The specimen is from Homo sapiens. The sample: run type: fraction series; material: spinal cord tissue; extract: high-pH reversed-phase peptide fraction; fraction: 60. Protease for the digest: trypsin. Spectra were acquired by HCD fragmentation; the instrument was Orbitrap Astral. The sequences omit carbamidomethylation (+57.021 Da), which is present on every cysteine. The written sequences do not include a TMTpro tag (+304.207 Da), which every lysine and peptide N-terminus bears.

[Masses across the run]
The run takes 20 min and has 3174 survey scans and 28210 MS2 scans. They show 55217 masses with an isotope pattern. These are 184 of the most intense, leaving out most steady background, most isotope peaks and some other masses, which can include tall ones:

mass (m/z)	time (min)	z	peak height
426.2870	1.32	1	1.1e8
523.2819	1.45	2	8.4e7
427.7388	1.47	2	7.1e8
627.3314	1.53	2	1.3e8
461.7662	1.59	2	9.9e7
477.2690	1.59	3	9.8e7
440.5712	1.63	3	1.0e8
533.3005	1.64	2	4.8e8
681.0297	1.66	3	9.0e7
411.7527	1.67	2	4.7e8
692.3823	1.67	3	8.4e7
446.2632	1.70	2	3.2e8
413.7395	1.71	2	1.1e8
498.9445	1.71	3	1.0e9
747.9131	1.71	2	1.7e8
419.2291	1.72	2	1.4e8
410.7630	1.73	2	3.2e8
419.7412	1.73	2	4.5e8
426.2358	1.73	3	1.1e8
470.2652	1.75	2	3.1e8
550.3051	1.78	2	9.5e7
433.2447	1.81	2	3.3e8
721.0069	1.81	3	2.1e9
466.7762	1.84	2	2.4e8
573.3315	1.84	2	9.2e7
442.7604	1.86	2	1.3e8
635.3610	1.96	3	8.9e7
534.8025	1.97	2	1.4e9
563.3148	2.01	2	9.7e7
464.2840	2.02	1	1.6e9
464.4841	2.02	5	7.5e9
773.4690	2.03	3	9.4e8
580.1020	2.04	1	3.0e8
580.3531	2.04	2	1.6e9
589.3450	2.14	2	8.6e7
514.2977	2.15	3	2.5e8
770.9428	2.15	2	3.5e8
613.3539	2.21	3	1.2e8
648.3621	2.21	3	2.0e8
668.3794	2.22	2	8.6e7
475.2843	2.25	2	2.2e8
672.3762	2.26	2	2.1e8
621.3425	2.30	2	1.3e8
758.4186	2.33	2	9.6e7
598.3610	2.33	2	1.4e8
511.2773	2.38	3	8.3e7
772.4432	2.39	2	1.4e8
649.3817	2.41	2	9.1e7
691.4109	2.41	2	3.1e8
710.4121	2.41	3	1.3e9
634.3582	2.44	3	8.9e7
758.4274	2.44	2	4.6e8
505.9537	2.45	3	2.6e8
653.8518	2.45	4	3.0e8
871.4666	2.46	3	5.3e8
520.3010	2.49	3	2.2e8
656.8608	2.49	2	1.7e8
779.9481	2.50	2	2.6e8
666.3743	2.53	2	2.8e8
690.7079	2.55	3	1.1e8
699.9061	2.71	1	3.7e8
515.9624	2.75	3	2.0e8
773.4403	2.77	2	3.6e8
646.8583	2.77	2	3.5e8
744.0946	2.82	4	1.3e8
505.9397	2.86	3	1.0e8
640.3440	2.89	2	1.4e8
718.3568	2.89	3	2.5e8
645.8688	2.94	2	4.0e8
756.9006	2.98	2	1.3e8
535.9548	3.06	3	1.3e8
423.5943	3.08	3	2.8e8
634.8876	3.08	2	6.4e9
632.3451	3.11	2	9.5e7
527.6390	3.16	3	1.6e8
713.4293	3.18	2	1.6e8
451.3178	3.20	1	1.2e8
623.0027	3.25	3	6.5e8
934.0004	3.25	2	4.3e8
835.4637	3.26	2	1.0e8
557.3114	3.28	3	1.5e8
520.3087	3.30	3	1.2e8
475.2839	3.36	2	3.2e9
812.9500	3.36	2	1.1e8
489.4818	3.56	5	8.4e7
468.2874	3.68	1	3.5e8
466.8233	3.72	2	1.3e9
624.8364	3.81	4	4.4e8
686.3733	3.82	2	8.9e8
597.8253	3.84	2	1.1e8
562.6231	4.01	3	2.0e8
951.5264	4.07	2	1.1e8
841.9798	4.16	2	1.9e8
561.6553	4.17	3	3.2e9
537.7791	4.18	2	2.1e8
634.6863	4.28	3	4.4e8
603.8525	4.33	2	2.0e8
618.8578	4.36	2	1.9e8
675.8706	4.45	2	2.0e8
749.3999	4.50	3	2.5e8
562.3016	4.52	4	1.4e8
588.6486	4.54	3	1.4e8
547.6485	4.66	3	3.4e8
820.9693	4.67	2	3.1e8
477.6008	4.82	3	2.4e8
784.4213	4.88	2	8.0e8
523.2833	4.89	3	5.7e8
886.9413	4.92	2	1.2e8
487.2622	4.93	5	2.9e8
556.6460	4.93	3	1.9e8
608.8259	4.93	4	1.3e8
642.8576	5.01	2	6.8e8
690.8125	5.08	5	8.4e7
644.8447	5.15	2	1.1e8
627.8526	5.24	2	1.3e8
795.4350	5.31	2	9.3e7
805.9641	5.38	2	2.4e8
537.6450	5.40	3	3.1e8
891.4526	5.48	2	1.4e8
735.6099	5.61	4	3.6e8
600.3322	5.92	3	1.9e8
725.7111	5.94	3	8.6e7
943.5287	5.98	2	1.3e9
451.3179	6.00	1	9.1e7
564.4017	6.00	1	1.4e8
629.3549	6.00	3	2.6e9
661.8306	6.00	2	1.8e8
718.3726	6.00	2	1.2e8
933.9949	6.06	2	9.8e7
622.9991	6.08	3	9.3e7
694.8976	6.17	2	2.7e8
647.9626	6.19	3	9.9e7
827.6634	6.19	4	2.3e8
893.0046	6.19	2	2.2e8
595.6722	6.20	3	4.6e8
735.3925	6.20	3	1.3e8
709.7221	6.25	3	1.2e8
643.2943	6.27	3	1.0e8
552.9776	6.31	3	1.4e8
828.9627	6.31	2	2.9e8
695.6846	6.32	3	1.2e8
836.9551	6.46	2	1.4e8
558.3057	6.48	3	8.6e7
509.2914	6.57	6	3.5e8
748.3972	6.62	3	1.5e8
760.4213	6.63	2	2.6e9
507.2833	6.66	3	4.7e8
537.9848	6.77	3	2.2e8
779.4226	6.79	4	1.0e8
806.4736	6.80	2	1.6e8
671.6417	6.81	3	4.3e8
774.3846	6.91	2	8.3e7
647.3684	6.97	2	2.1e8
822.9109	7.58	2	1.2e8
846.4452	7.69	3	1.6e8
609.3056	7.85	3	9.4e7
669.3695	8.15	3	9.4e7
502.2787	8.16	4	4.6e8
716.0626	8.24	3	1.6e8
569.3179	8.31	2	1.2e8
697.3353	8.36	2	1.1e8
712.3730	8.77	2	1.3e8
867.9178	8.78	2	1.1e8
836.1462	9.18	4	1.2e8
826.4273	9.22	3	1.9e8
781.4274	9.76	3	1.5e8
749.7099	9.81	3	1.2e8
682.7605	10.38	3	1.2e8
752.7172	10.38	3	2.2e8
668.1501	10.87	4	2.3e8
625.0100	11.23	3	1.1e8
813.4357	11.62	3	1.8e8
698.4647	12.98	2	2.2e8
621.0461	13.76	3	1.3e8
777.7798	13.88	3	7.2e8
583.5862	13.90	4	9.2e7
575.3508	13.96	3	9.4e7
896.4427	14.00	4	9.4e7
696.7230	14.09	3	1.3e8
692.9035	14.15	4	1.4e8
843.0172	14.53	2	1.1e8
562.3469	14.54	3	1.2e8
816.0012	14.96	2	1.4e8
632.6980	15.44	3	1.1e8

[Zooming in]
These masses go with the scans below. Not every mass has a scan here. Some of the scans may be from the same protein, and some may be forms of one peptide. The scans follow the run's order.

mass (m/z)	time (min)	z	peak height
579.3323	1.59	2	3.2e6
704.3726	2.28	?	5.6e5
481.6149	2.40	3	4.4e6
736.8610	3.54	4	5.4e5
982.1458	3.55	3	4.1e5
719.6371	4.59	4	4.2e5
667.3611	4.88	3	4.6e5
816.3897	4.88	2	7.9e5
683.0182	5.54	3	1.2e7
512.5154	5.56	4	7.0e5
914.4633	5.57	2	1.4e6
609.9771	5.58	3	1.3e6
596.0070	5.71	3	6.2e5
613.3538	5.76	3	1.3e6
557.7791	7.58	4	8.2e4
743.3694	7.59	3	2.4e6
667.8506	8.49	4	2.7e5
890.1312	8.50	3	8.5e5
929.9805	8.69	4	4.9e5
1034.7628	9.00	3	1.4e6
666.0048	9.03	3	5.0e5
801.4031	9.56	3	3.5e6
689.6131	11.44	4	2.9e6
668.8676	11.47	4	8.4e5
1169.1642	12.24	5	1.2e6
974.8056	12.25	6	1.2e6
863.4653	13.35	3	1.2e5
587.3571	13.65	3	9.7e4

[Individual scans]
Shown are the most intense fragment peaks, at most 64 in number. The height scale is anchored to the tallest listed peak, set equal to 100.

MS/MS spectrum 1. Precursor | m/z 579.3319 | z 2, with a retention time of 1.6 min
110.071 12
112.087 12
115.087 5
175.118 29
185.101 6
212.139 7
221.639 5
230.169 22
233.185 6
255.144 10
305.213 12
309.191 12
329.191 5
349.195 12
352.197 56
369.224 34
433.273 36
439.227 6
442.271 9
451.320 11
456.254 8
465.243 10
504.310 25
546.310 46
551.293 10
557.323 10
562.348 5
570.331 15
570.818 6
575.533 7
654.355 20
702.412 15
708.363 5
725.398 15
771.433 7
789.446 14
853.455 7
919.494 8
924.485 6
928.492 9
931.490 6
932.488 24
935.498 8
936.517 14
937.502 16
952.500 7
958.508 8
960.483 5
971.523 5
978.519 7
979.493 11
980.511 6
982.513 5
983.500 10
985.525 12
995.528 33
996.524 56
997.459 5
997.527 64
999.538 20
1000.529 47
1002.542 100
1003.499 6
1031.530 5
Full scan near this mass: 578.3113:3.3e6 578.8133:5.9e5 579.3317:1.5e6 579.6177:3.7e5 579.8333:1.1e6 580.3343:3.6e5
Annotated peaks:
m/z 175.12: y1 +R
m/z 369.22: y3 +PP
m/z 456.25: y4 +S
m/z 654.36: y6 +PT
m/z 725.40: y7 +A
m/z 433.27: b1 +Q
m/z 504.31: b2 +A
m/z 702.41: b4 +PT
m/z 789.45: b5 +S
m/z 255.14: y2-NH3
m/z 352.20: y3-NH3
m/z 439.23: y4-NH3
m/z 708.36: y7-NH3
m/z 771.43: b5-H2O
m/z 570.33: p-H2O^2
m/z 570.82: p-NH3^2
m/z 112.09: R-NH3 immonium
m/z 305.21: whole tag
First choice: QAPTSPPR (98%)
From: Immunoglobulin superfamily member 8 (IGSF8, Q969P0)

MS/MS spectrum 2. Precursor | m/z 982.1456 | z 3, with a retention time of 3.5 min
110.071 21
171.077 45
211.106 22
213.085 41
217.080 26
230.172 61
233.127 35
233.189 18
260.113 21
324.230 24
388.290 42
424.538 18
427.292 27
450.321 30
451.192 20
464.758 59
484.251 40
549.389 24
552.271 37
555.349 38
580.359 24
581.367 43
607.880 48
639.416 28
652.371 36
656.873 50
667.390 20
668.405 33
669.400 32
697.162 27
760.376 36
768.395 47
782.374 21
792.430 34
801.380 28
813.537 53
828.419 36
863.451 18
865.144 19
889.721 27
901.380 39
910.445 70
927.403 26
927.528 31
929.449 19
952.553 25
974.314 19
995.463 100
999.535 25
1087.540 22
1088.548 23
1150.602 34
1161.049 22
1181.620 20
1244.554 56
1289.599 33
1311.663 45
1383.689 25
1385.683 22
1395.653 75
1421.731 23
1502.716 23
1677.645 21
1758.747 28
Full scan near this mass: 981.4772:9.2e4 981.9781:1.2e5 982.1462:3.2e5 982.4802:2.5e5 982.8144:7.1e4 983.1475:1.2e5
Annotated peaks:
m/z 580.36: y2 +EK
m/z 667.39: y3 +S
m/z 1087.54: y6 +CPY
m/z 1289.60: y8 +SD
m/z 555.35: b5^2
m/z 828.42: b10^2
m/z 929.45: b12^2 +SD
m/z 1088.55: y6 13C
First choice: KGSLDSDNDDSDCPYSEK (90%)
From: Electrogenic sodium bicarbonate cotransporter 1 (SLC4A4, Q9Y6R1)

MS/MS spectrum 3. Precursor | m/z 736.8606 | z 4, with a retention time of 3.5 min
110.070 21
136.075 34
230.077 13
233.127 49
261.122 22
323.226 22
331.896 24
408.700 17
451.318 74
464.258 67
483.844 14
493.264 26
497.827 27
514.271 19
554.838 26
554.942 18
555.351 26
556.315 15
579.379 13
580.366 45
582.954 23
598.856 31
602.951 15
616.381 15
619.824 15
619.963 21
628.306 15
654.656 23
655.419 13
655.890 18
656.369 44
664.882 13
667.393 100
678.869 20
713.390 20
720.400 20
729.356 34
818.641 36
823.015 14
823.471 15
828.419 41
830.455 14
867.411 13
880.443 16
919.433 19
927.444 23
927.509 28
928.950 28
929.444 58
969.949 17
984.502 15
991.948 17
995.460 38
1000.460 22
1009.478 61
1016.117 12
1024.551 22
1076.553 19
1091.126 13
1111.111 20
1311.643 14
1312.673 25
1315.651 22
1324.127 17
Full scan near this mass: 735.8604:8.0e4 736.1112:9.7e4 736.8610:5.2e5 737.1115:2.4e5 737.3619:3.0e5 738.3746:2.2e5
Same neutral mass as scan 2, at another charge and at about the same time. Recurring here: scan 2's b5^2, b10^2, b12^2, y2 and y3.
Annotated peaks:
m/z 451.32: y1 +K
m/z 580.37: y2 +E
m/z 667.39: y3 +S
m/z 830.46: y4 +Y
m/z 927.51: y5 +P
m/z 464.26: y5^2
m/z 497.83: b4^2
m/z 555.35: b5^2 +D
m/z 598.86: b6^2 +S
m/z 656.37: b7^2 +D
m/z 713.39: b8^2 +N
m/z 828.42: b10^2 +DD
m/z 929.44: b12^2 +SD
m/z 1009.48: b13^2 +C
m/z 1000.46: b13-H2O^2
m/z 230.08: int(DN)
m/z 233.13: int(PY-CO)
m/z 261.12: int(PY)
m/z 136.08: Y immonium
First choice: KGSLDSDNDDSDCPYSEK (99%)
From: Electrogenic sodium bicarbonate cotransporter 1 (SLC4A4, Q9Y6R1)

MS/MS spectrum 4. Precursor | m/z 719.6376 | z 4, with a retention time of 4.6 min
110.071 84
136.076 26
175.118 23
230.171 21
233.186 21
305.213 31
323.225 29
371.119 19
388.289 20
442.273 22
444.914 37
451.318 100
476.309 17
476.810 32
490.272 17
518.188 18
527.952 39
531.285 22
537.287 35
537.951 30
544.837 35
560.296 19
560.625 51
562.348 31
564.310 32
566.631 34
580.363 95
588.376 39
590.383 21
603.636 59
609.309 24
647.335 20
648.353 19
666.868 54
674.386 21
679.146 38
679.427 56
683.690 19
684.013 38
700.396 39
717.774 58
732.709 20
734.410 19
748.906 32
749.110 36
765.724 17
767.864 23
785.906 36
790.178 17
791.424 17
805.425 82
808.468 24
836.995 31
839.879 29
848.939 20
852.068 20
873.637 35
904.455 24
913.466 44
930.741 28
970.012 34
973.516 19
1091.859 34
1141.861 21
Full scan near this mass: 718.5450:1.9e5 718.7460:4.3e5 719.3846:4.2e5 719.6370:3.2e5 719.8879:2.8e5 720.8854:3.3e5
Annotated peaks:
m/z 451.32: y1 +K
m/z 580.36: y2 +E
m/z 679.43: y3 +V
m/z 808.47: y4 +E
m/z 476.31: b3^2 +VKD
m/z 544.84: b4^2 +H
m/z 666.87: b6^2 +ED
m/z 444.91: b6^3
m/z 805.43: b8^2 +YN
m/z 537.29: b8^3
m/z 848.94: b9^2 +S
m/z 913.47: b10^2 +E
m/z 609.31: b10^3
m/z 970.01: b11^2 +L
m/z 732.71: b13^3 +QE
m/z 765.72: b14^3 +V
m/z 562.35: y2-H2O
m/z 904.46: b10-H2O^2
m/z 110.07: H immonium
m/z 136.08: Y immonium
m/z 305.21: whole tag
m/z 476.81: b3^2 13C
First choice: VKDHEDYNSELQEVEK picked at isotope +1 (99%)
From: Nesprin-1 (SYNE1, Q8NF91)

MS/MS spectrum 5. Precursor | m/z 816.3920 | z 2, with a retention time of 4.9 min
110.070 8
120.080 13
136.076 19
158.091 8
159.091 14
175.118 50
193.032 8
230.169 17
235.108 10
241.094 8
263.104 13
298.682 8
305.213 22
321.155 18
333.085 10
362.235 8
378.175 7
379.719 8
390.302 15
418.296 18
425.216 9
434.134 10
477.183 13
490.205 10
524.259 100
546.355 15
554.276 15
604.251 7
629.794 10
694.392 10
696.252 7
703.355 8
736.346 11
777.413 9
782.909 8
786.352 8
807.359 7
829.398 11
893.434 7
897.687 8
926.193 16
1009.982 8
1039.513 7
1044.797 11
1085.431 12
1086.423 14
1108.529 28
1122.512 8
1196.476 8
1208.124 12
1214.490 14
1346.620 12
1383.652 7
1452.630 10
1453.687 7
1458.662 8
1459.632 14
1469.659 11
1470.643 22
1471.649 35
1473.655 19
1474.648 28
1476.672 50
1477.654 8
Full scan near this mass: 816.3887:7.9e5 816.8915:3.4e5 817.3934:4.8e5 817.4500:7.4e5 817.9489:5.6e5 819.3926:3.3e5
Annotated peaks:
m/z 175.12: y1 +R
m/z 524.26: y3 +WY
m/z 1086.42: y8
m/z 1214.49: y9 +Q
m/z 418.30: b1 +I
m/z 546.36: b2 +Q
m/z 1108.53: b7
m/z 158.09: y1-NH3
m/z 321.16: y2-NH3
m/z 1196.48: y9-H2O
m/z 390.30: a1
m/z 333.09: int(CGD)
m/z 434.13: int(TCGD)
m/z 136.08: Y immonium
m/z 159.09: W immonium
m/z 305.21: whole tag
First choice: IQETCGDWYR (90%)
From: Dedicator of cytokinesis protein 2 (DOCK2, Q92608)

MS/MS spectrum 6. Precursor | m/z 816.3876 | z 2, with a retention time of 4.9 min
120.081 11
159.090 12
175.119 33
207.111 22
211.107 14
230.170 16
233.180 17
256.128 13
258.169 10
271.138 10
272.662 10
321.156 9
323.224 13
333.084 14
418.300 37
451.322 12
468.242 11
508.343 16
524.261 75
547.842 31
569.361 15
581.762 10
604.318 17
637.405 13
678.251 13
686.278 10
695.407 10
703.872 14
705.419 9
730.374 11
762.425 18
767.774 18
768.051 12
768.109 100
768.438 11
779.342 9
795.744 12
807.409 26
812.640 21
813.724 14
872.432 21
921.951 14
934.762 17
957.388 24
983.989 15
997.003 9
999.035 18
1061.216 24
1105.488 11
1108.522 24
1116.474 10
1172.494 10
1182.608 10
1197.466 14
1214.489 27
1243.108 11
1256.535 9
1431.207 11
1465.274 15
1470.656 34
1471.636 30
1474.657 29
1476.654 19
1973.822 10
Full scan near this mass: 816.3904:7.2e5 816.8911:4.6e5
Same precursor as scan 5 and at about the same time. The peaks in common include that scan's b1, b7, y1, y3 and y9.
Annotated peaks:
m/z 175.12: y1 +R
m/z 524.26: y3 +WY
m/z 957.39: y7
m/z 1214.49: y9 +QE
m/z 418.30: b1 +I
m/z 1108.52: b7
m/z 321.16: y2-NH3
m/z 1197.47: y9-NH3
m/z 333.08: int(CGD)
m/z 159.09: W immonium
First choice: IQETCGDWYR (90%)
From: Dedicator of cytokinesis protein 2 (DOCK2, Q92608)

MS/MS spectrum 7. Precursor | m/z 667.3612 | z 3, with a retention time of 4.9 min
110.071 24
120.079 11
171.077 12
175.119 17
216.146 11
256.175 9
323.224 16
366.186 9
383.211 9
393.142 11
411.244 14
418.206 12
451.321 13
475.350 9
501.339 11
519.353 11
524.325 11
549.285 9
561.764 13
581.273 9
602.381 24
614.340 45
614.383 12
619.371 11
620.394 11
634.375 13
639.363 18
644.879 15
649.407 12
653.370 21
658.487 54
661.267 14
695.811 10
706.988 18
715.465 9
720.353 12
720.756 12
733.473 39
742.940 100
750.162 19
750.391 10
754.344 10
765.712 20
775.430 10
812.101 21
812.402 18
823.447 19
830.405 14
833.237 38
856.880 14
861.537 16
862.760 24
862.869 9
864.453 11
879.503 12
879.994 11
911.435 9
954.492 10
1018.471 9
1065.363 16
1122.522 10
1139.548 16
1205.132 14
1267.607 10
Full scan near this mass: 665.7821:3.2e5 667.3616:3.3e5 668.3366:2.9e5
Annotated peaks:
m/z 175.12: y1 +R
m/z 411.24: y3 +HV
m/z 524.33: y4 +L
m/z 639.36: y5 +D
m/z 1139.55: y9
m/z 1267.61: y10 +Q
m/z 519.35: b2 +IT
m/z 620.39: b3 +T
m/z 733.47: b4 +L
m/z 861.54: b5 +Q
m/z 256.18: y2-H2O
m/z 750.39: y6-H2O
m/z 1122.52: y9-NH3
m/z 561.76: y9-NH3^2
m/z 501.34: b2-H2O
m/z 602.38: b3-H2O
m/z 715.47: b4-H2O
m/z 110.07: H immonium
First choice: ITTLQQENEDLHVR (99%)
From: Coiled-coil domain-containing protein 69 (CCDC69, A6NI79)

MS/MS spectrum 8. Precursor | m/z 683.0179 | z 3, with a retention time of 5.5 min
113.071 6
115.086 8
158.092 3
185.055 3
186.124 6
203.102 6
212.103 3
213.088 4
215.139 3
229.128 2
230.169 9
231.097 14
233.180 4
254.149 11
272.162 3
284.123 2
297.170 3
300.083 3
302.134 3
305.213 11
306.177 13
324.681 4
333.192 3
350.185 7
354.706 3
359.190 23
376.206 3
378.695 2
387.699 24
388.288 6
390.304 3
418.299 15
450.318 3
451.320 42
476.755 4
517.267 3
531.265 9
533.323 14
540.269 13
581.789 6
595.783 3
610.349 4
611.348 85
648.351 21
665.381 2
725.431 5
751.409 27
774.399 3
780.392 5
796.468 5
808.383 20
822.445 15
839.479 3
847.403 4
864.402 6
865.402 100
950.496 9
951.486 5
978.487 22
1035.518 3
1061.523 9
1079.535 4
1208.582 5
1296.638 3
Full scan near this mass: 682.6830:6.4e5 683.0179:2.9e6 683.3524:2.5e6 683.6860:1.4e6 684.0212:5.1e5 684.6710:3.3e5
Annotated peaks:
m/z 451.32: y1 +K
m/z 611.35: y2 +C
m/z 306.18: y2^2
m/z 839.48: y4 +AR(cit)
m/z 418.30: b1 +L
m/z 533.32: b2 +D
m/z 648.35: b3 +D
m/z 808.38: b4 +C
m/z 865.40: b5 +G
m/z 978.49: b6 +L
m/z 1079.54: b7 +T
m/z 1208.58: b8 +E
m/z 751.41: y3-NH3
m/z 376.21: y3-NH3^2
m/z 822.45: y4-NH3
m/z 950.50: y5-H2O
m/z 951.49: y5-NH3
m/z 847.40: b5-H2O
m/z 1061.52: b7-H2O
m/z 390.30: a1
m/z 780.39: a4
m/z 203.10: int(TE-CO)
m/z 213.09: int(TE-H2O)
m/z 215.14: int(LT)
m/z 229.13: int(AR(cit))
m/z 231.10: int(TE)
m/z 254.15: int(GLT-H2O)
m/z 272.16: int(GLT)
m/z 284.12: int(TEA-H2O)
m/z 302.13: int(TEA)
m/z 305.21: whole tag
First choice: LDDCGLTEAR(cit)CK (90%)
From: Ribonuclease inhibitor (RNH1, P13489)

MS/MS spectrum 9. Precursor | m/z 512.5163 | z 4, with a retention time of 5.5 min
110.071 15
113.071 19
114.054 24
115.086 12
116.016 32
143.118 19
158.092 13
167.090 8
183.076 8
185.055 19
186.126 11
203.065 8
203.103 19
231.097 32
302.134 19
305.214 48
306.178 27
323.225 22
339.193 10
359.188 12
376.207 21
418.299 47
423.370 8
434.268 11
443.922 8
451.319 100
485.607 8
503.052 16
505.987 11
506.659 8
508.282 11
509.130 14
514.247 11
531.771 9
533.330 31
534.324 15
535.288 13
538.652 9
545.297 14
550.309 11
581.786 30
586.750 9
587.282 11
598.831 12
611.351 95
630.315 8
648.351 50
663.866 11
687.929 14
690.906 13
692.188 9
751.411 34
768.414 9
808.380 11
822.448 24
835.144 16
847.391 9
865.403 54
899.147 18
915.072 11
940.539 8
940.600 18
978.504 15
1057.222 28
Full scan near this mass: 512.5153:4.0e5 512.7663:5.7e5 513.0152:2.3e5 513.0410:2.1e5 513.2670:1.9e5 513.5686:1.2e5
Annotated peaks:
m/z 451.32: y1 +K
m/z 611.35: y2 +C
m/z 306.18: y2^2
m/z 418.30: b1 +L
m/z 533.33: b2 +D
m/z 648.35: b3 +D
m/z 808.38: b4 +C
m/z 865.40: b5 +G
m/z 847.39: b5-H2O
m/z 302.13: int(TEA)
m/z 305.21: whole tag
First choice: LDDCGLTEARCK picked at isotope +1 (90%)
From: Ribonuclease inhibitor (RNH1, P13489)

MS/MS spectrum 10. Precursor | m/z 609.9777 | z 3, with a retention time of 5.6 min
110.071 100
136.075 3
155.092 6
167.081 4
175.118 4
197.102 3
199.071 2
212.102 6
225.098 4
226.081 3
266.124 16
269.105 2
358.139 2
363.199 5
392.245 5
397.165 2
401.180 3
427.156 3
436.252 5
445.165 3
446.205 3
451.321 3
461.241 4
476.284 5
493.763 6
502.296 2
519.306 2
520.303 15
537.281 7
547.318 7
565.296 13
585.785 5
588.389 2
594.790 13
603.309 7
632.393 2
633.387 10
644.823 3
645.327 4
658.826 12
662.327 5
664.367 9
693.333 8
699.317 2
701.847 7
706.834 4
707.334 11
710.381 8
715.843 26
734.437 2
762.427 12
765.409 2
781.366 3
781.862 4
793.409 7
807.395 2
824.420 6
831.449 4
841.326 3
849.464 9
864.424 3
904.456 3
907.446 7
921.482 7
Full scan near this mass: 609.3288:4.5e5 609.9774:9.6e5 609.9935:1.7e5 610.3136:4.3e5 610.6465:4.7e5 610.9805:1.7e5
Annotated peaks:
m/z 175.12: y1 +R
m/z 363.20: y3 +TS
m/z 476.28: y4 +L
m/z 547.32: y5 +A
m/z 710.38: y6 +Y
m/z 824.42: y7 +N
m/z 921.48: y8 +P
m/z 461.24: y8^2
m/z 436.25: b1 +M
m/z 565.30: b2 +E
m/z 664.37: b3 +V
m/z 793.41: b4 +E
m/z 907.45: b5 +N
m/z 807.40: y7-NH3
m/z 904.46: y8-NH3
m/z 765.41: a4
m/z 446.21: int(PNYA)
m/z 136.08: Y immonium
First choice: MEVENPNYALTSR (99%)
From: Protein ITPRID2 (ITPRID2, P28290)

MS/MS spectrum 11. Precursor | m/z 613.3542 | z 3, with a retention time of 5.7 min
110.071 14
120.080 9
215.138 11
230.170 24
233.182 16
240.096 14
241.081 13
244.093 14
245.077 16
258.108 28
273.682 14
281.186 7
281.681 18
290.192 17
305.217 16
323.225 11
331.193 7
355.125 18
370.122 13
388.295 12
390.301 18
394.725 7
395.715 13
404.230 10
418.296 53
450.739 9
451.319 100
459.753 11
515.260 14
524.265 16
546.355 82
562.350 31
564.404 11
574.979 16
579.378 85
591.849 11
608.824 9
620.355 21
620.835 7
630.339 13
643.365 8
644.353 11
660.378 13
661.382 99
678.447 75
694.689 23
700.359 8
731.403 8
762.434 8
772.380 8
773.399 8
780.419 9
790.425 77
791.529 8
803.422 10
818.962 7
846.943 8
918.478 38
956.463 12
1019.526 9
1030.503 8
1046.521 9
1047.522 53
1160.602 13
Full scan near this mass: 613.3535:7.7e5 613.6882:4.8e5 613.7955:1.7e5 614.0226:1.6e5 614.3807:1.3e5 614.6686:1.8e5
Annotated peaks:
m/z 451.32: y1 +K
m/z 579.38: y2 +Q
m/z 290.19: y2^2
m/z 678.45: y3 +V
m/z 791.53: y4 +I
m/z 418.30: b1 +L
m/z 546.36: b2 +Q
m/z 661.38: b3 +D
m/z 790.43: b4 +E
m/z 918.48: b5 +Q
m/z 1047.52: b6 +E
m/z 1160.60: b7 +I
m/z 562.35: y2-NH3
m/z 281.68: y2-NH3^2
m/z 643.37: b3-H2O
m/z 644.35: b3-NH3
m/z 773.40: b4-NH3
m/z 1030.50: b6-NH3
m/z 390.30: a1
m/z 762.43: a4
m/z 1019.53: a6
m/z 240.10: int(EQ-H2O)
m/z 244.09: int(QD)
m/z 245.08: int(DE)
m/z 258.11: int(EQ)
First choice: LQDEQEIVQK (99%)
From: Nesprin-1 (SYNE1, Q8NF91)

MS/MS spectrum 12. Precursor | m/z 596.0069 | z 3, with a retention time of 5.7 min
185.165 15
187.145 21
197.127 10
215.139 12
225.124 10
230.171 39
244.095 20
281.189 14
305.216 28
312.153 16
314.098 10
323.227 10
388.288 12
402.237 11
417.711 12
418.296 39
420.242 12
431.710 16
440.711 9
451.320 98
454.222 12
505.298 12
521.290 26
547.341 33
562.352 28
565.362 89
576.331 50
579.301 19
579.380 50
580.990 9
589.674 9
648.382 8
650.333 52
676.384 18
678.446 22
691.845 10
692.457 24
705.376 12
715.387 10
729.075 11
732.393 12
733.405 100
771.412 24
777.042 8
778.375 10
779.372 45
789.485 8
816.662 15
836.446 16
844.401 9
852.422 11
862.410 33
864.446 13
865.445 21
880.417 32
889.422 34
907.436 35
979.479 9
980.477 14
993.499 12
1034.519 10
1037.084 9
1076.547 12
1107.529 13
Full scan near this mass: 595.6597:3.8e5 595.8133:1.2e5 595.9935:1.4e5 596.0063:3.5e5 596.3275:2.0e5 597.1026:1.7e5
Annotated peaks:
m/z 451.32: y1 +K
m/z 579.38: y2 +Q
m/z 692.46: y3 +L
m/z 521.29: b2 +TD
m/z 650.33: b3 +E
m/z 779.37: b4 +E
m/z 880.42: b5 +T
m/z 993.50: b6 +L
m/z 562.35: y2-NH3
m/z 862.41: b5-H2O
m/z 1076.55: b7-H2O
m/z 852.42: a5
m/z 305.22: whole tag
First choice: TDEETLTLQK (99%)
From: Scavenger receptor class A member 3 (SCARA3, Q6AZY7)
Probable second peptide in the scan: IEEGMDQINK/3 at m/z 595.66, with b2 547.34, y2 565.36, b3 676.38, y3 678.45, b4 733.41, b5 864.45, b7 1107.53

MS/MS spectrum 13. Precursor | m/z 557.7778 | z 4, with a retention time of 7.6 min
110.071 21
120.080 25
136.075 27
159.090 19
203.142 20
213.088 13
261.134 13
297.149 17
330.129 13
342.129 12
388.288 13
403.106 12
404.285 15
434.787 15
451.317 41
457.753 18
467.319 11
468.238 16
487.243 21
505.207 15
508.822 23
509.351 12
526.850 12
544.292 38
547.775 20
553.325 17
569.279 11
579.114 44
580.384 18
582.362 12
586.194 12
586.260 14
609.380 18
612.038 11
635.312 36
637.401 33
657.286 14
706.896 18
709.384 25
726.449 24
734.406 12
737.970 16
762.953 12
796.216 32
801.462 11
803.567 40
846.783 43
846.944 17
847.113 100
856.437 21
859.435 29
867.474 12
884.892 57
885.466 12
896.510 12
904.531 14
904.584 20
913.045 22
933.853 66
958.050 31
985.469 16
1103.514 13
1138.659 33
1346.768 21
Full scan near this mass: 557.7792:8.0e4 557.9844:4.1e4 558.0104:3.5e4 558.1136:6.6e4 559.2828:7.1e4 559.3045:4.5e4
Annotated peaks:
m/z 451.32: y1 +K
m/z 637.40: y2 +W
m/z 457.75: y4^2 +NY
m/z 553.33: b2 +TF
m/z 856.44: b5 +SSE
m/z 985.47: b6 +E
m/z 709.38: b4-H2O
m/z 120.08: F immonium
m/z 136.08: Y immonium
m/z 159.09: W immonium
First choice: TFSSEEEEANYWK (98%)
From: Nuclear distribution protein nudE homolog 1 (NDE1, Q9NXR1)

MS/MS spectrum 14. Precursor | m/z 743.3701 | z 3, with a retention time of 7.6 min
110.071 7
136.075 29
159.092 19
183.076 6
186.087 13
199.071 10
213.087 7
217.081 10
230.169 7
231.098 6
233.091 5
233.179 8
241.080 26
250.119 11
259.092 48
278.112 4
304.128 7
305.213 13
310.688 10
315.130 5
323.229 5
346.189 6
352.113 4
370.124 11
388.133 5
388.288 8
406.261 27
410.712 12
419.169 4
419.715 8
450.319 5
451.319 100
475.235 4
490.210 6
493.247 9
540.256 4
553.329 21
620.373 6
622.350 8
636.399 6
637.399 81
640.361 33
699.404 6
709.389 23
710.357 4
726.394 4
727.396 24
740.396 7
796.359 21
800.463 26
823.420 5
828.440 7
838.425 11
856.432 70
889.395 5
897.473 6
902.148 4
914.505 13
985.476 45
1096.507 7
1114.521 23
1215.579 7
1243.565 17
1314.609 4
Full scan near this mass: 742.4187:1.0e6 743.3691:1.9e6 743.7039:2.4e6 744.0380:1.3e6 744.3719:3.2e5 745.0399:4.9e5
Same neutral mass as scan 13, at another charge and at about the same time. Recurring here: that scan's b2, b5, b6, y1 and y2.
Annotated peaks:
m/z 451.32: y1 +K
m/z 637.40: y2 +W
m/z 800.46: y3 +Y
m/z 914.51: y4 +N
m/z 406.26: b1 +T
m/z 553.33: b2 +F
m/z 640.36: b3 +S
m/z 727.40: b4 +S
m/z 856.43: b5 +E
m/z 985.48: b6 +E
m/z 1114.52: b7 +E
m/z 1243.57: b8 +E
m/z 1314.61: b9 +A
m/z 620.37: y2-NH3
m/z 310.69: y2-NH3^2
m/z 897.47: y4-NH3
m/z 622.35: b3-H2O
m/z 709.39: b4-H2O
m/z 838.43: b5-H2O
m/z 1096.51: b7-H2O
m/z 699.40: a4
m/z 828.44: a5
m/z 186.09: int(AN)
m/z 199.07: int(SE-H2O)
m/z 217.08: int(SE)
m/z 231.10: int(EE-CO)
m/z 241.08: int(EE-H2O)
m/z 250.12: int(NY-CO)
m/z 259.09: int(EE)
m/z 278.11: int(NY)
m/z 315.13: int(EAN)
m/z 370.12: int(EEE-H2O)
m/z 388.13: int(EEE)
m/z 136.08: Y immonium
m/z 159.09: W immonium
m/z 305.21: whole tag
First choice: TFSSEEEEANYWK (99%)
From: Nuclear distribution protein nudE homolog 1 (NDE1, Q9NXR1)

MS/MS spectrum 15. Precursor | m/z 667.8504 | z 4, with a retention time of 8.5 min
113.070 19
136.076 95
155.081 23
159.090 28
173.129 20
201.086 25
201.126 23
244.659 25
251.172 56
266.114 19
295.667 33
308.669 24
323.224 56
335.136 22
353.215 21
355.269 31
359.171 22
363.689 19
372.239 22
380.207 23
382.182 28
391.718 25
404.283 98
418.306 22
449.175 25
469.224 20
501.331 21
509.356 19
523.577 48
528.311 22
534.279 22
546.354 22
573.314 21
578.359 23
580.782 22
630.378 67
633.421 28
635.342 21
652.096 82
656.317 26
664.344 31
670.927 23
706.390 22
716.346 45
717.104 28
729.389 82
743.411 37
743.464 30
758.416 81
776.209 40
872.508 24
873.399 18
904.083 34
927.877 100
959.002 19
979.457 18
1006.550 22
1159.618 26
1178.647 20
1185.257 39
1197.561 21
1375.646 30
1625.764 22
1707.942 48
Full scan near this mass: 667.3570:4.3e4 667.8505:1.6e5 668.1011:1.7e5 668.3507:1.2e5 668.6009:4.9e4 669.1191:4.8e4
Annotated peaks:
m/z 758.42: y7
m/z 656.32: y12^2
m/z 404.28: b1 +V
m/z 501.33: b2 +P
m/z 630.38: b3 +E
m/z 743.46: b4 +I
m/z 872.51: b5 +E
m/z 1197.56: y11-NH3
First choice: VPEIEVTVEGPNNNNPQTSAVR (90%)
From: General transcription factor II-I (GTF2I, P78347)

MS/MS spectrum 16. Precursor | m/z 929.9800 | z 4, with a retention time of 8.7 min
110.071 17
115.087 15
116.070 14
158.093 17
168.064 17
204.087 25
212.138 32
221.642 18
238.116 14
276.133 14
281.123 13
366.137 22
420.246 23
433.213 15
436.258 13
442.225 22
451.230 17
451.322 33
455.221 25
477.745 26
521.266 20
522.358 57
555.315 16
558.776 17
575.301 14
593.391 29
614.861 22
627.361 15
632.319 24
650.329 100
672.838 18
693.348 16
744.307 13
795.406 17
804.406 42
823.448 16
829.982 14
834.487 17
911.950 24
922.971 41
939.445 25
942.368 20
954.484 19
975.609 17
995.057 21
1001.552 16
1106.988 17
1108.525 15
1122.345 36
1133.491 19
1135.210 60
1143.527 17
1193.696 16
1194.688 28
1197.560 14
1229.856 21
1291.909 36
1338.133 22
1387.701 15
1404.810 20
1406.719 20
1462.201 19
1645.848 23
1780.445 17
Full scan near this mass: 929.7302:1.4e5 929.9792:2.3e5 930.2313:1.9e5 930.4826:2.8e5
Annotated peaks:
m/z 451.32: y1 +K
m/z 522.36: y2 +A
m/z 593.39: y3 +A
m/z 975.61: y7
m/z 1193.70: y9 +MS
m/z 420.25: b1 +D
m/z 650.33: b3 +TE
m/z 804.41: b5 +PG
m/z 1387.70: b12
m/z 632.32: b3-H2O
m/z 954.48: b7-H2O
First choice: DTEPGPASGGTLGPSGEEAPRPRMSPATIAAK picked at isotope +3 (90%)
From: Protein MTSS 2 (MTSS2, Q765P7)

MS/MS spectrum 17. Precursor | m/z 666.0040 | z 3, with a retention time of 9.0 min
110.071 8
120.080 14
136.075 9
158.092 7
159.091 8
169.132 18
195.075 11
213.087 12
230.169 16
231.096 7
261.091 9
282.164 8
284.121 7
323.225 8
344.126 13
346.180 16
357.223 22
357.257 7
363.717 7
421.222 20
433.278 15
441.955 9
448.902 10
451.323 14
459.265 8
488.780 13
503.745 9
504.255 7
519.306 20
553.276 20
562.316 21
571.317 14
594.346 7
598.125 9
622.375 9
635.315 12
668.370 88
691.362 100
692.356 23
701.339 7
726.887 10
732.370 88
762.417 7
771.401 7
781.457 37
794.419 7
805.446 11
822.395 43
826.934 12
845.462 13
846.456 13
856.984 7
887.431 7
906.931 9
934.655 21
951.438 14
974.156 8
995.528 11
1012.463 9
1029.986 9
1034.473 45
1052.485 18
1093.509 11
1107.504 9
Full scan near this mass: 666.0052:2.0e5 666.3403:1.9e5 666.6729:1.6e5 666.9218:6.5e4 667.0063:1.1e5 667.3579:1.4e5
Annotated peaks:
m/z 421.22: y3 +VM(ox)R
m/z 635.32: y5 +VD
m/z 732.37: y6 +P
m/z 845.46: y7 +I
m/z 433.28: b2 +GA
m/z 562.32: b3 +E
m/z 691.36: b4 +E
m/z 822.40: b5 +M
m/z 951.44: b6 +E
m/z 1052.49: b7 +T
m/z 158.09: y1-NH3
m/z 357.22: y3-CH4SO
m/z 571.32: y5-CH4SO
m/z 668.37: y6-CH4SO
m/z 781.46: y7-CH4SO
m/z 1034.47: b7-H2O
First choice: GAEEMETVIPVDVM(ox)R (99%)
From: Parkinson disease protein 7 (PARK7, Q99497)

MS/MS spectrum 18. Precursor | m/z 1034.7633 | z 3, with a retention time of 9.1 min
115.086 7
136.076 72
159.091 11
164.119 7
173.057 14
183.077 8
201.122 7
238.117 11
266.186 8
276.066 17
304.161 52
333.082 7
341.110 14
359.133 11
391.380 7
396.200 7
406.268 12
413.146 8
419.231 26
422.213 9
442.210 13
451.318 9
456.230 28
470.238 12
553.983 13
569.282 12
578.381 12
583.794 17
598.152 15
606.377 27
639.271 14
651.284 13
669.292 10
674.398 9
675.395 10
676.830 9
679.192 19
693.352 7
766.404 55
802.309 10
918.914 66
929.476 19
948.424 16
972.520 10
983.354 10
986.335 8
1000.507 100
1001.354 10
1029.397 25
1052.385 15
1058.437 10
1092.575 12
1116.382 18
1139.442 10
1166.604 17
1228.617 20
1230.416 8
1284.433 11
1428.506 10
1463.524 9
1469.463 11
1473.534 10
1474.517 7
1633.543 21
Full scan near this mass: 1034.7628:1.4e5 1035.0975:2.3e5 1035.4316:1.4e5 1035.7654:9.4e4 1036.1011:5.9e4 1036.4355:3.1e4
Annotated peaks:
m/z 304.16: y2 +ER
m/z 669.29: y5 +YSD
m/z 1001.35: y8 +CGD
m/z 1116.38: y9 +D
m/z 1230.42: y10 +N
m/z 1473.53: y13 +DGA
m/z 1633.54: y14 +C
m/z 406.27: b1 +T
m/z 606.38: b3 +SL
m/z 766.40: b4 +C
m/z 929.48: b5 +Y
m/z 1000.51: b6 +A
m/z 651.28: y5-H2O
m/z 983.35: y8-H2O
m/z 1284.43: y11-NH3
m/z 1166.60: b8-H2O
m/z 578.38: a3
m/z 173.06: int(DG)
m/z 201.12: int(SL)
m/z 276.07: int(CD)
m/z 442.21: int(APSW)
m/z 470.24: int(PSWV)
m/z 136.08: Y immonium
m/z 159.09: W immonium
First choice: TSLCYAPSWVCDGANDCGDYSDER (99%)
From: Prolow-density lipoprotein receptor-related protein 1 (LRP1, Q07954)

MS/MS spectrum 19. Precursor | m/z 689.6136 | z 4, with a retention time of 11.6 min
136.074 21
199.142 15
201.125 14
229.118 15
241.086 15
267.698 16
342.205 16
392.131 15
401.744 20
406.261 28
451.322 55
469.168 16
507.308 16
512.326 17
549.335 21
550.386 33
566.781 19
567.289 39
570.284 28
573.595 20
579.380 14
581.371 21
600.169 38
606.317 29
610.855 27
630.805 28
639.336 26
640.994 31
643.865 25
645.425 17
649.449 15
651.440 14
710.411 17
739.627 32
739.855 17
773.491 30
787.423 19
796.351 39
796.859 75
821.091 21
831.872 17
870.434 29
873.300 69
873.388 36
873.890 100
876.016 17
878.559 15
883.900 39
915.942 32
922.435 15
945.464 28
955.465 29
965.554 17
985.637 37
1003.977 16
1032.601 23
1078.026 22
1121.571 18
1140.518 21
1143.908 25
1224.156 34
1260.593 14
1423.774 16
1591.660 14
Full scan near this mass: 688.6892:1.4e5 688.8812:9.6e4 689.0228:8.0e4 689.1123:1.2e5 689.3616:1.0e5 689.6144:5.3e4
Annotated peaks:
m/z 451.32: y1 +K
m/z 550.39: y2 +V
m/z 649.45: y3 +V
m/z 1260.59: b8
m/z 630.81: b8^2
m/z 796.35: b11^2 +DSE
m/z 831.87: b12^2 +A
m/z 873.39: b13-H2O^2
m/z 796.86: b11^2 13C
m/z 873.89: b13-H2O^2 13C
First choice: CEVMHGIEDSEATLEVVVK picked at isotope +2 (60%)
From: Aggrecan core protein (ACAN, P16112), if the peptide is right

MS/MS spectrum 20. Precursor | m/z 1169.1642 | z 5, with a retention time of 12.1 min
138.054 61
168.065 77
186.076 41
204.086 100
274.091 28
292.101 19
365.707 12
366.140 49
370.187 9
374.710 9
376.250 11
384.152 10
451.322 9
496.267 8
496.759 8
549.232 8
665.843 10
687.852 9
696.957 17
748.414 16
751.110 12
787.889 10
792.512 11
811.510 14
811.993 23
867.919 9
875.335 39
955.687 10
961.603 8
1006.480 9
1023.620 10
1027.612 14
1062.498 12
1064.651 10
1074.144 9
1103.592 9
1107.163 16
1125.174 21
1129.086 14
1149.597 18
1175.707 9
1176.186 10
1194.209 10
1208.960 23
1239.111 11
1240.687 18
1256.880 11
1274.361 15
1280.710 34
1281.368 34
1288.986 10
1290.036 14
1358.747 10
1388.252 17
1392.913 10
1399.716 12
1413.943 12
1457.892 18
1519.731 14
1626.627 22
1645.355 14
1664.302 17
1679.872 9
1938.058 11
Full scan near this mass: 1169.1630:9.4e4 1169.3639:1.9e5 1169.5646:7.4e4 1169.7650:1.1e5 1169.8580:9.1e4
Annotated peaks: -
First choice: not identified

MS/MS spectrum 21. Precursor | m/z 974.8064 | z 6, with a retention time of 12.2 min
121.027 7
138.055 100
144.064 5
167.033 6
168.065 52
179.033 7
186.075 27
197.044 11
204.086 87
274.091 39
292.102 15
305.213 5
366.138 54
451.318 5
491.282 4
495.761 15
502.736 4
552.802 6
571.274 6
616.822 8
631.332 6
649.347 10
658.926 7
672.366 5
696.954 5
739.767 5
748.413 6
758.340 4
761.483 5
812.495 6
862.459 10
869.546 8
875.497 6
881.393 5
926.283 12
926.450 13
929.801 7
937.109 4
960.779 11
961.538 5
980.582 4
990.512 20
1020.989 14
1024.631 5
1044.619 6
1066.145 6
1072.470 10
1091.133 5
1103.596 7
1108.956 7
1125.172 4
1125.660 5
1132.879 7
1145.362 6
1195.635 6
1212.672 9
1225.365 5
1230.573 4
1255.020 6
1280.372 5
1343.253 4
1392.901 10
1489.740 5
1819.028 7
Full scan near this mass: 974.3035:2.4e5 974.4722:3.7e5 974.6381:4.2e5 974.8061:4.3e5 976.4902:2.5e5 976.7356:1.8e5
Annotated peaks:
m/z 451.32: y1 +K
m/z 1392.90: y7
m/z 696.95: y7^2
m/z 761.48: y8^2 +E
m/z 491.28: b2 +AD
m/z 649.35: b4 +GT
m/z 748.41: b5 +V
m/z 862.46: b6 +N
m/z 990.51: b7 +Q
m/z 1103.60: b8 +I
m/z 1489.74: b12
m/z 631.33: b4-H2O
m/z 138.06: HexNAc fragment
m/z 144.06: HexNAc fragment
m/z 168.07: HexNAc-2H2O
m/z 186.08: HexNAc-H2O
m/z 204.09: HexNAc
m/z 274.09: NeuAc-H2O
m/z 292.10: NeuAc
m/z 366.14: HexHexNAc
m/z 1212.67: Y0^3
m/z 1280.37: Y1^3
m/z 305.21: whole tag
First choice: ADGTVNQIEGEATPVNLTEPAKLEVK with an N-glycan of about 2206 Da, composition not settled, taking the precursor as the M+2 isotope peak (90%)
From: Apolipoprotein D (APOD, P05090)

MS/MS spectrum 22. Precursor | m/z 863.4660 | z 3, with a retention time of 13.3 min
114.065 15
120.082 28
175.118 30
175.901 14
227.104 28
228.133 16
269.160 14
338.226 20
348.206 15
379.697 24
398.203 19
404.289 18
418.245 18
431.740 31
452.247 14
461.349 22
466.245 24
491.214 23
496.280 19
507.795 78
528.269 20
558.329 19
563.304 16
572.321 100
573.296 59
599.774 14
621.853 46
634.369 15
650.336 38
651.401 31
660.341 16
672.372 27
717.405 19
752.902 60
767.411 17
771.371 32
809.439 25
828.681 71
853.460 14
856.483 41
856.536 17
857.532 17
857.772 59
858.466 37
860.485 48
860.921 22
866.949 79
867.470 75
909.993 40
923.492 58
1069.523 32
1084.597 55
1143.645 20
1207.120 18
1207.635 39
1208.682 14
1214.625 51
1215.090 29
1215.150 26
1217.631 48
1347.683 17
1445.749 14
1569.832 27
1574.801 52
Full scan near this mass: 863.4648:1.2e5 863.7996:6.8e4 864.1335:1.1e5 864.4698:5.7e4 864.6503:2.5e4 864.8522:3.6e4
Annotated peaks:
m/z 175.12: y1 +R
m/z 573.30: y5
m/z 672.37: y6 +V
m/z 856.48: y8 +LA
m/z 1084.60: y10 +LD
m/z 1445.75: y13 +VFD
m/z 1574.80: y14 +E
m/z 507.80: b6^2
m/z 1143.65: b7 +E
m/z 572.32: b7^2
m/z 621.85: b8^2 +V
m/z 752.90: b10^2 +FD
m/z 809.44: b11^2 +L
m/z 866.95: b12^2 +D
m/z 923.49: b13^2 +L
m/z 1207.64: b19^2
m/z 563.30: b7-H2O^2
m/z 227.10: int(EP)
m/z 491.21: int(DEVF)
m/z 120.08: F immonium
First choice: LREPVDEVFDLDLAVPETAR (99%)
From: Sterile alpha motif domain-containing protein 14 (SAMD14, Q8IZD0)

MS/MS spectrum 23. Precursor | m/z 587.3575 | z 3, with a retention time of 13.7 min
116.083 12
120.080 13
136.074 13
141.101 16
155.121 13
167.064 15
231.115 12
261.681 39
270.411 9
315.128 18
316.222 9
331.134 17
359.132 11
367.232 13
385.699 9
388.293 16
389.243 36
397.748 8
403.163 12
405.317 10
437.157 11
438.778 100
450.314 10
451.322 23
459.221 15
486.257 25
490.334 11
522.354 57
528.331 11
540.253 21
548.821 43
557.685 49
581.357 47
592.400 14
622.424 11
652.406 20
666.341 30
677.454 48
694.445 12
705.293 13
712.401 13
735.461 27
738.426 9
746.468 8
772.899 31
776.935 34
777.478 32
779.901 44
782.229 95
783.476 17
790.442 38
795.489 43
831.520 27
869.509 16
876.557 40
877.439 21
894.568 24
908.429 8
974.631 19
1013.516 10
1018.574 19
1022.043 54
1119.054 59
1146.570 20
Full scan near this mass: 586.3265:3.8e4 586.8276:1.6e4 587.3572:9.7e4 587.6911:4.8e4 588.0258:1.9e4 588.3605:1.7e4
Annotated peaks:
m/z 451.32: y1 +K
m/z 522.35: y2 +A
m/z 261.68: y2^2
m/z 735.46: y5 +AAA
m/z 581.36: b2 +YL
m/z 694.45: b3 +L
m/z 795.49: b4 +T
m/z 894.57: b5 +V
m/z 777.48: b4-H2O
m/z 876.56: b5-H2O
m/z 136.07: Y immonium
First choice: YLLTVMAAAAK (85%)
From: A disintegrin and metalloproteinase with thrombospondin motifs 4 (ADAMTS4, O75173)

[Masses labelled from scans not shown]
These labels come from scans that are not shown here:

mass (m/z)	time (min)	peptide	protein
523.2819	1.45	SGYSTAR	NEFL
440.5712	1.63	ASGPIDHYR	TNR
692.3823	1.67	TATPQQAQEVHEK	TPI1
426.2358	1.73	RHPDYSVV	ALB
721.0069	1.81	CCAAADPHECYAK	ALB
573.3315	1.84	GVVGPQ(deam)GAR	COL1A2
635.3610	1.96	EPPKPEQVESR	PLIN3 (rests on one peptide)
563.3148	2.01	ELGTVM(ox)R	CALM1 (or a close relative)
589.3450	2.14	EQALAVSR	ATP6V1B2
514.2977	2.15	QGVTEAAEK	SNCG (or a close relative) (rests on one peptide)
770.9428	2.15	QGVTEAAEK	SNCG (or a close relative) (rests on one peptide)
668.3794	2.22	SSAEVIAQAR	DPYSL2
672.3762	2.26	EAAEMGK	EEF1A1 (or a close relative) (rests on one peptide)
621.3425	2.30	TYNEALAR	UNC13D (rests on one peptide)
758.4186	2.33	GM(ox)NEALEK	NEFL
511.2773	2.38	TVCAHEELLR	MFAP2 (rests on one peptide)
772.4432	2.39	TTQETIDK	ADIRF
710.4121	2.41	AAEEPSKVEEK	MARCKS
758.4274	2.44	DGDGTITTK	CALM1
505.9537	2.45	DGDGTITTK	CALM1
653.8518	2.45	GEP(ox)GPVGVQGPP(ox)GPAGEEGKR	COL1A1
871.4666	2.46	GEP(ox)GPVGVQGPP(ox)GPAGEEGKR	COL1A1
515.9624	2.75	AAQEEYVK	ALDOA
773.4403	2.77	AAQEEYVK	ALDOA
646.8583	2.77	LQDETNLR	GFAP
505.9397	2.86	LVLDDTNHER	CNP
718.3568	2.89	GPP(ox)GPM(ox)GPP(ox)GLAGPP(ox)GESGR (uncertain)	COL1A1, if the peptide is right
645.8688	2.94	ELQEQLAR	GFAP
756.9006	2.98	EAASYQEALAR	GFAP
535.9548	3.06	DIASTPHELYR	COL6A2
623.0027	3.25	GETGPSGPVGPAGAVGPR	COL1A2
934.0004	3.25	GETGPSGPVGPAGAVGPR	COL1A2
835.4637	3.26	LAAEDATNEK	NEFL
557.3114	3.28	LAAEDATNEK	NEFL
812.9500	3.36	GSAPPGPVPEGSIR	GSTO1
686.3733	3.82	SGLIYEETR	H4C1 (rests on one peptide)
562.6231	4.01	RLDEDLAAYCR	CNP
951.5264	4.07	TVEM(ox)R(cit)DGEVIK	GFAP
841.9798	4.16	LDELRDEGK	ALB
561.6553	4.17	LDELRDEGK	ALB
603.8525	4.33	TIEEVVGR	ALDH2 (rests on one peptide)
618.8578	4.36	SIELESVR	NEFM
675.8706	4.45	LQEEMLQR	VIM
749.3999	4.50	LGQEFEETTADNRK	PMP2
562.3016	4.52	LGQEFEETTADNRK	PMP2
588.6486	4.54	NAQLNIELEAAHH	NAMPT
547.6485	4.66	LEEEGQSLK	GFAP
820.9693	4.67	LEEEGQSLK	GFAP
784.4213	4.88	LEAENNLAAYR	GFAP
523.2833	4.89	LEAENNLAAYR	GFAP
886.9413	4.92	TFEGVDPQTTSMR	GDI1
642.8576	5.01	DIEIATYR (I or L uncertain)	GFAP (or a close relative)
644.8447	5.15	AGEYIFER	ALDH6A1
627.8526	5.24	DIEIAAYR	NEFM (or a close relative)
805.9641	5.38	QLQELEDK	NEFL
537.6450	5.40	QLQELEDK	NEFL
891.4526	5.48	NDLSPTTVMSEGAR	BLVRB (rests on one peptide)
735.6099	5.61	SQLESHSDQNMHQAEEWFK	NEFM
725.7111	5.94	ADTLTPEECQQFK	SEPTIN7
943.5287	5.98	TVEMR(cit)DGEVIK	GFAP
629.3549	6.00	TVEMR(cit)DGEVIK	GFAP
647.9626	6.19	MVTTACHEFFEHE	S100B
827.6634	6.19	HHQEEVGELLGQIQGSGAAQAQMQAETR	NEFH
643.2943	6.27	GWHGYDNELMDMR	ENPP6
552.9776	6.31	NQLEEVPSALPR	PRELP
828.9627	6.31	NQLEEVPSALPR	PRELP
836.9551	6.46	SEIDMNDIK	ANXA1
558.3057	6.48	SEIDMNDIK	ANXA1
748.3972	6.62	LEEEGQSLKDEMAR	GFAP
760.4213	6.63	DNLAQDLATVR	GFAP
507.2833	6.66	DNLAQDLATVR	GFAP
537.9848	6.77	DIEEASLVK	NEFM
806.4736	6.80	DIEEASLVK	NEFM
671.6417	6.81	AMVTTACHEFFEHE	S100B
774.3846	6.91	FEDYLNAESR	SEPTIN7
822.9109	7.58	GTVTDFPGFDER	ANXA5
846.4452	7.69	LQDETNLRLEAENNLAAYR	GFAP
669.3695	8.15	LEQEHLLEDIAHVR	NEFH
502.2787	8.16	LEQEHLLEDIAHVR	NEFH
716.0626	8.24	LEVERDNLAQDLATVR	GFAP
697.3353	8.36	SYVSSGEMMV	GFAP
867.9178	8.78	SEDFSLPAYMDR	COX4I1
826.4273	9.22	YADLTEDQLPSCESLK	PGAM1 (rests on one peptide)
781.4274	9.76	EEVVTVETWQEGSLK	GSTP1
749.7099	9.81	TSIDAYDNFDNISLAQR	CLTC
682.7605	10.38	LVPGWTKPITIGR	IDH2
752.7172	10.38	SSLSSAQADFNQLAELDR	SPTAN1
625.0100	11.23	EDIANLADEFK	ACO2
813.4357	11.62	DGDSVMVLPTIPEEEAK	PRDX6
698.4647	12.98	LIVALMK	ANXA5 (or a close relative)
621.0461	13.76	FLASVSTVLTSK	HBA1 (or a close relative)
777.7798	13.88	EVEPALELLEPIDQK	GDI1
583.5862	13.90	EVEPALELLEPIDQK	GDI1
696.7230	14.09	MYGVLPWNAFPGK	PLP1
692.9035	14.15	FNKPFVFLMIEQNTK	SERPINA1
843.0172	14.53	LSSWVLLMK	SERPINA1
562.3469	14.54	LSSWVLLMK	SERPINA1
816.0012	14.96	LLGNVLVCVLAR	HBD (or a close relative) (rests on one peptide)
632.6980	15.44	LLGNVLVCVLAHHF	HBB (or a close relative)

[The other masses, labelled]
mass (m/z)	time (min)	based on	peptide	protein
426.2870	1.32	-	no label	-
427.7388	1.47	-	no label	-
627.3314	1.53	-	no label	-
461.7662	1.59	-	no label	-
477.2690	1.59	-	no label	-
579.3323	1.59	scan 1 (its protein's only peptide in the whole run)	QAPTSPPR	IGSF8 (rests on one peptide)
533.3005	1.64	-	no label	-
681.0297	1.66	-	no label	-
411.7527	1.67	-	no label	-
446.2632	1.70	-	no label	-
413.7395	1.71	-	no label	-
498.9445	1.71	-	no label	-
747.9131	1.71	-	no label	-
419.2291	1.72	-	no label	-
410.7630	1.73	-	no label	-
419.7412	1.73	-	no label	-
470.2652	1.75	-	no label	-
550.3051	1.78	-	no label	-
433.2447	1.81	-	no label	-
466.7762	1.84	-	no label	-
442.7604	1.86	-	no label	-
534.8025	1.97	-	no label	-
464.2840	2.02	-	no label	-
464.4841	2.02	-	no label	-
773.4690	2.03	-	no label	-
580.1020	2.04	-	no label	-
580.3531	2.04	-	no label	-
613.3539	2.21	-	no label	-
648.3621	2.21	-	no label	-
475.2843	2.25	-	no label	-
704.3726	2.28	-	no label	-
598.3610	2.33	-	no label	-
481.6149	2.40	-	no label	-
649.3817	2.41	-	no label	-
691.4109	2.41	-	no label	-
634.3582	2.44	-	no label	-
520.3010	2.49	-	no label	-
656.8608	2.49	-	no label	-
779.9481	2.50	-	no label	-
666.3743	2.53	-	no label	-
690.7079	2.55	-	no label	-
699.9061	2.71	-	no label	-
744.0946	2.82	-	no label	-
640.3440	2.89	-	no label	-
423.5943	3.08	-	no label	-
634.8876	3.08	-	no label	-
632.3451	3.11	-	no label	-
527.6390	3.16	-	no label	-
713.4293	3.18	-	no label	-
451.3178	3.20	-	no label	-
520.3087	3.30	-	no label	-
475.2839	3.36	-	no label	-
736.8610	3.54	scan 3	KGSLDSDNDDSDCPYSEK	SLC4A4
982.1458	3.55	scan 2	KGSLDSDNDDSDCPYSEK	SLC4A4
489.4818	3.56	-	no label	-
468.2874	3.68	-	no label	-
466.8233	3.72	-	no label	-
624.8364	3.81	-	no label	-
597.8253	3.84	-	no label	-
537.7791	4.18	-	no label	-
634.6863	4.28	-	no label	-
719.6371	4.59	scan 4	VKDHEDYNSELQEVEK picked at isotope +1	SYNE1
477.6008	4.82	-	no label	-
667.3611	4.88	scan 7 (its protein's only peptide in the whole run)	ITTLQQENEDLHVR	CCDC69 (rests on one peptide)
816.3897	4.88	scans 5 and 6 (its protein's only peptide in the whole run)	IQETCGDWYR	DOCK2 (rests on one peptide)
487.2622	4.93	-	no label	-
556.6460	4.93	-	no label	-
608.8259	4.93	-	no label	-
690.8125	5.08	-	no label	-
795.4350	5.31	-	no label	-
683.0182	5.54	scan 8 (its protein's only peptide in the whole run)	LDDCGLTEAR(cit)CK	RNH1 (rests on one peptide)
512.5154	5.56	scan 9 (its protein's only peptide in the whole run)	LDDCGLTEARCK picked at isotope +1	RNH1 (rests on one peptide)
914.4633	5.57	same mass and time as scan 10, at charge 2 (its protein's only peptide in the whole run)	MEVENPNYALTSR	ITPRID2 (rests on one peptide)
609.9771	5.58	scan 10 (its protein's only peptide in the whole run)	MEVENPNYALTSR	ITPRID2 (rests on one peptide)
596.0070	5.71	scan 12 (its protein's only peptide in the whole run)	TDEETLTLQK	SCARA3 (rests on one peptide)
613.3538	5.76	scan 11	LQDEQEIVQK	SYNE1
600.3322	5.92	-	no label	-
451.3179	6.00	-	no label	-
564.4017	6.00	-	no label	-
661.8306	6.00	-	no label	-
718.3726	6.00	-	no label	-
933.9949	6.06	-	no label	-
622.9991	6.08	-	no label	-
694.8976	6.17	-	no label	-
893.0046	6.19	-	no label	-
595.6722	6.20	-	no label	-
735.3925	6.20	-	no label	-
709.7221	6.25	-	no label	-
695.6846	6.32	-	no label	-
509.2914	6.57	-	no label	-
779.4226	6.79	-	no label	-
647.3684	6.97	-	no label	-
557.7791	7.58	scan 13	TFSSEEEEANYWK	NDE1
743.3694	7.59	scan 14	TFSSEEEEANYWK	NDE1
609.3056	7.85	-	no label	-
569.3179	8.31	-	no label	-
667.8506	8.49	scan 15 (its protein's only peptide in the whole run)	VPEIEVTVEGPNNNNPQTSAVR	GTF2I (rests on one peptide)
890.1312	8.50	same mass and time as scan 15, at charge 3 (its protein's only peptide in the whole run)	VPEIEVTVEGPNNNNPQTSAVR	GTF2I (rests on one peptide)
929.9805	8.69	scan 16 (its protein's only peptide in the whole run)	DTEPGPASGGTLGPSGEEAPRPRMSPATIAAK picked at isotope +3	MTSS2 (rests on one peptide)
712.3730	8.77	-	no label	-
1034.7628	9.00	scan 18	TSLCYAPSWVCDGANDCGDYSDER	LRP1
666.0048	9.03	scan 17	GAEEMETVIPVDVM(ox)R	PARK7
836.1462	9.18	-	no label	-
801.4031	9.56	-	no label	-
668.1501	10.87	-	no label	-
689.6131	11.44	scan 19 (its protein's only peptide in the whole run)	CEVMHGIEDSEATLEVVVK picked at isotope +2 (uncertain)	ACAN, if the peptide is right (rests on one peptide)
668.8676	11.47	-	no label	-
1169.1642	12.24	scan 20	no label	-
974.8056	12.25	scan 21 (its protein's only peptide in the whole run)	ADGTVNQIEGEATPVNLTEPAKLEVK with an N-glycan of about 2206 Da, composition not settled, taking the precursor as the M+2 isotope peak	APOD (rests on one peptide)
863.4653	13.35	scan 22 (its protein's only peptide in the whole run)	LREPVDEVFDLDLAVPETAR	SAMD14 (rests on one peptide)
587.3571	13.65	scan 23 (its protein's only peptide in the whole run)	YLLTVMAAAAK	ADAMTS4 (rests on one peptide)
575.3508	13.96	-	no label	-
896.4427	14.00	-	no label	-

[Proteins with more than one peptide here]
- Scans 4 and 11: 2 peptides of Nesprin-1 (SYNE1, Q8NF91). These scans cover residues 21-30 and 3921-3936 of its 8797 residues.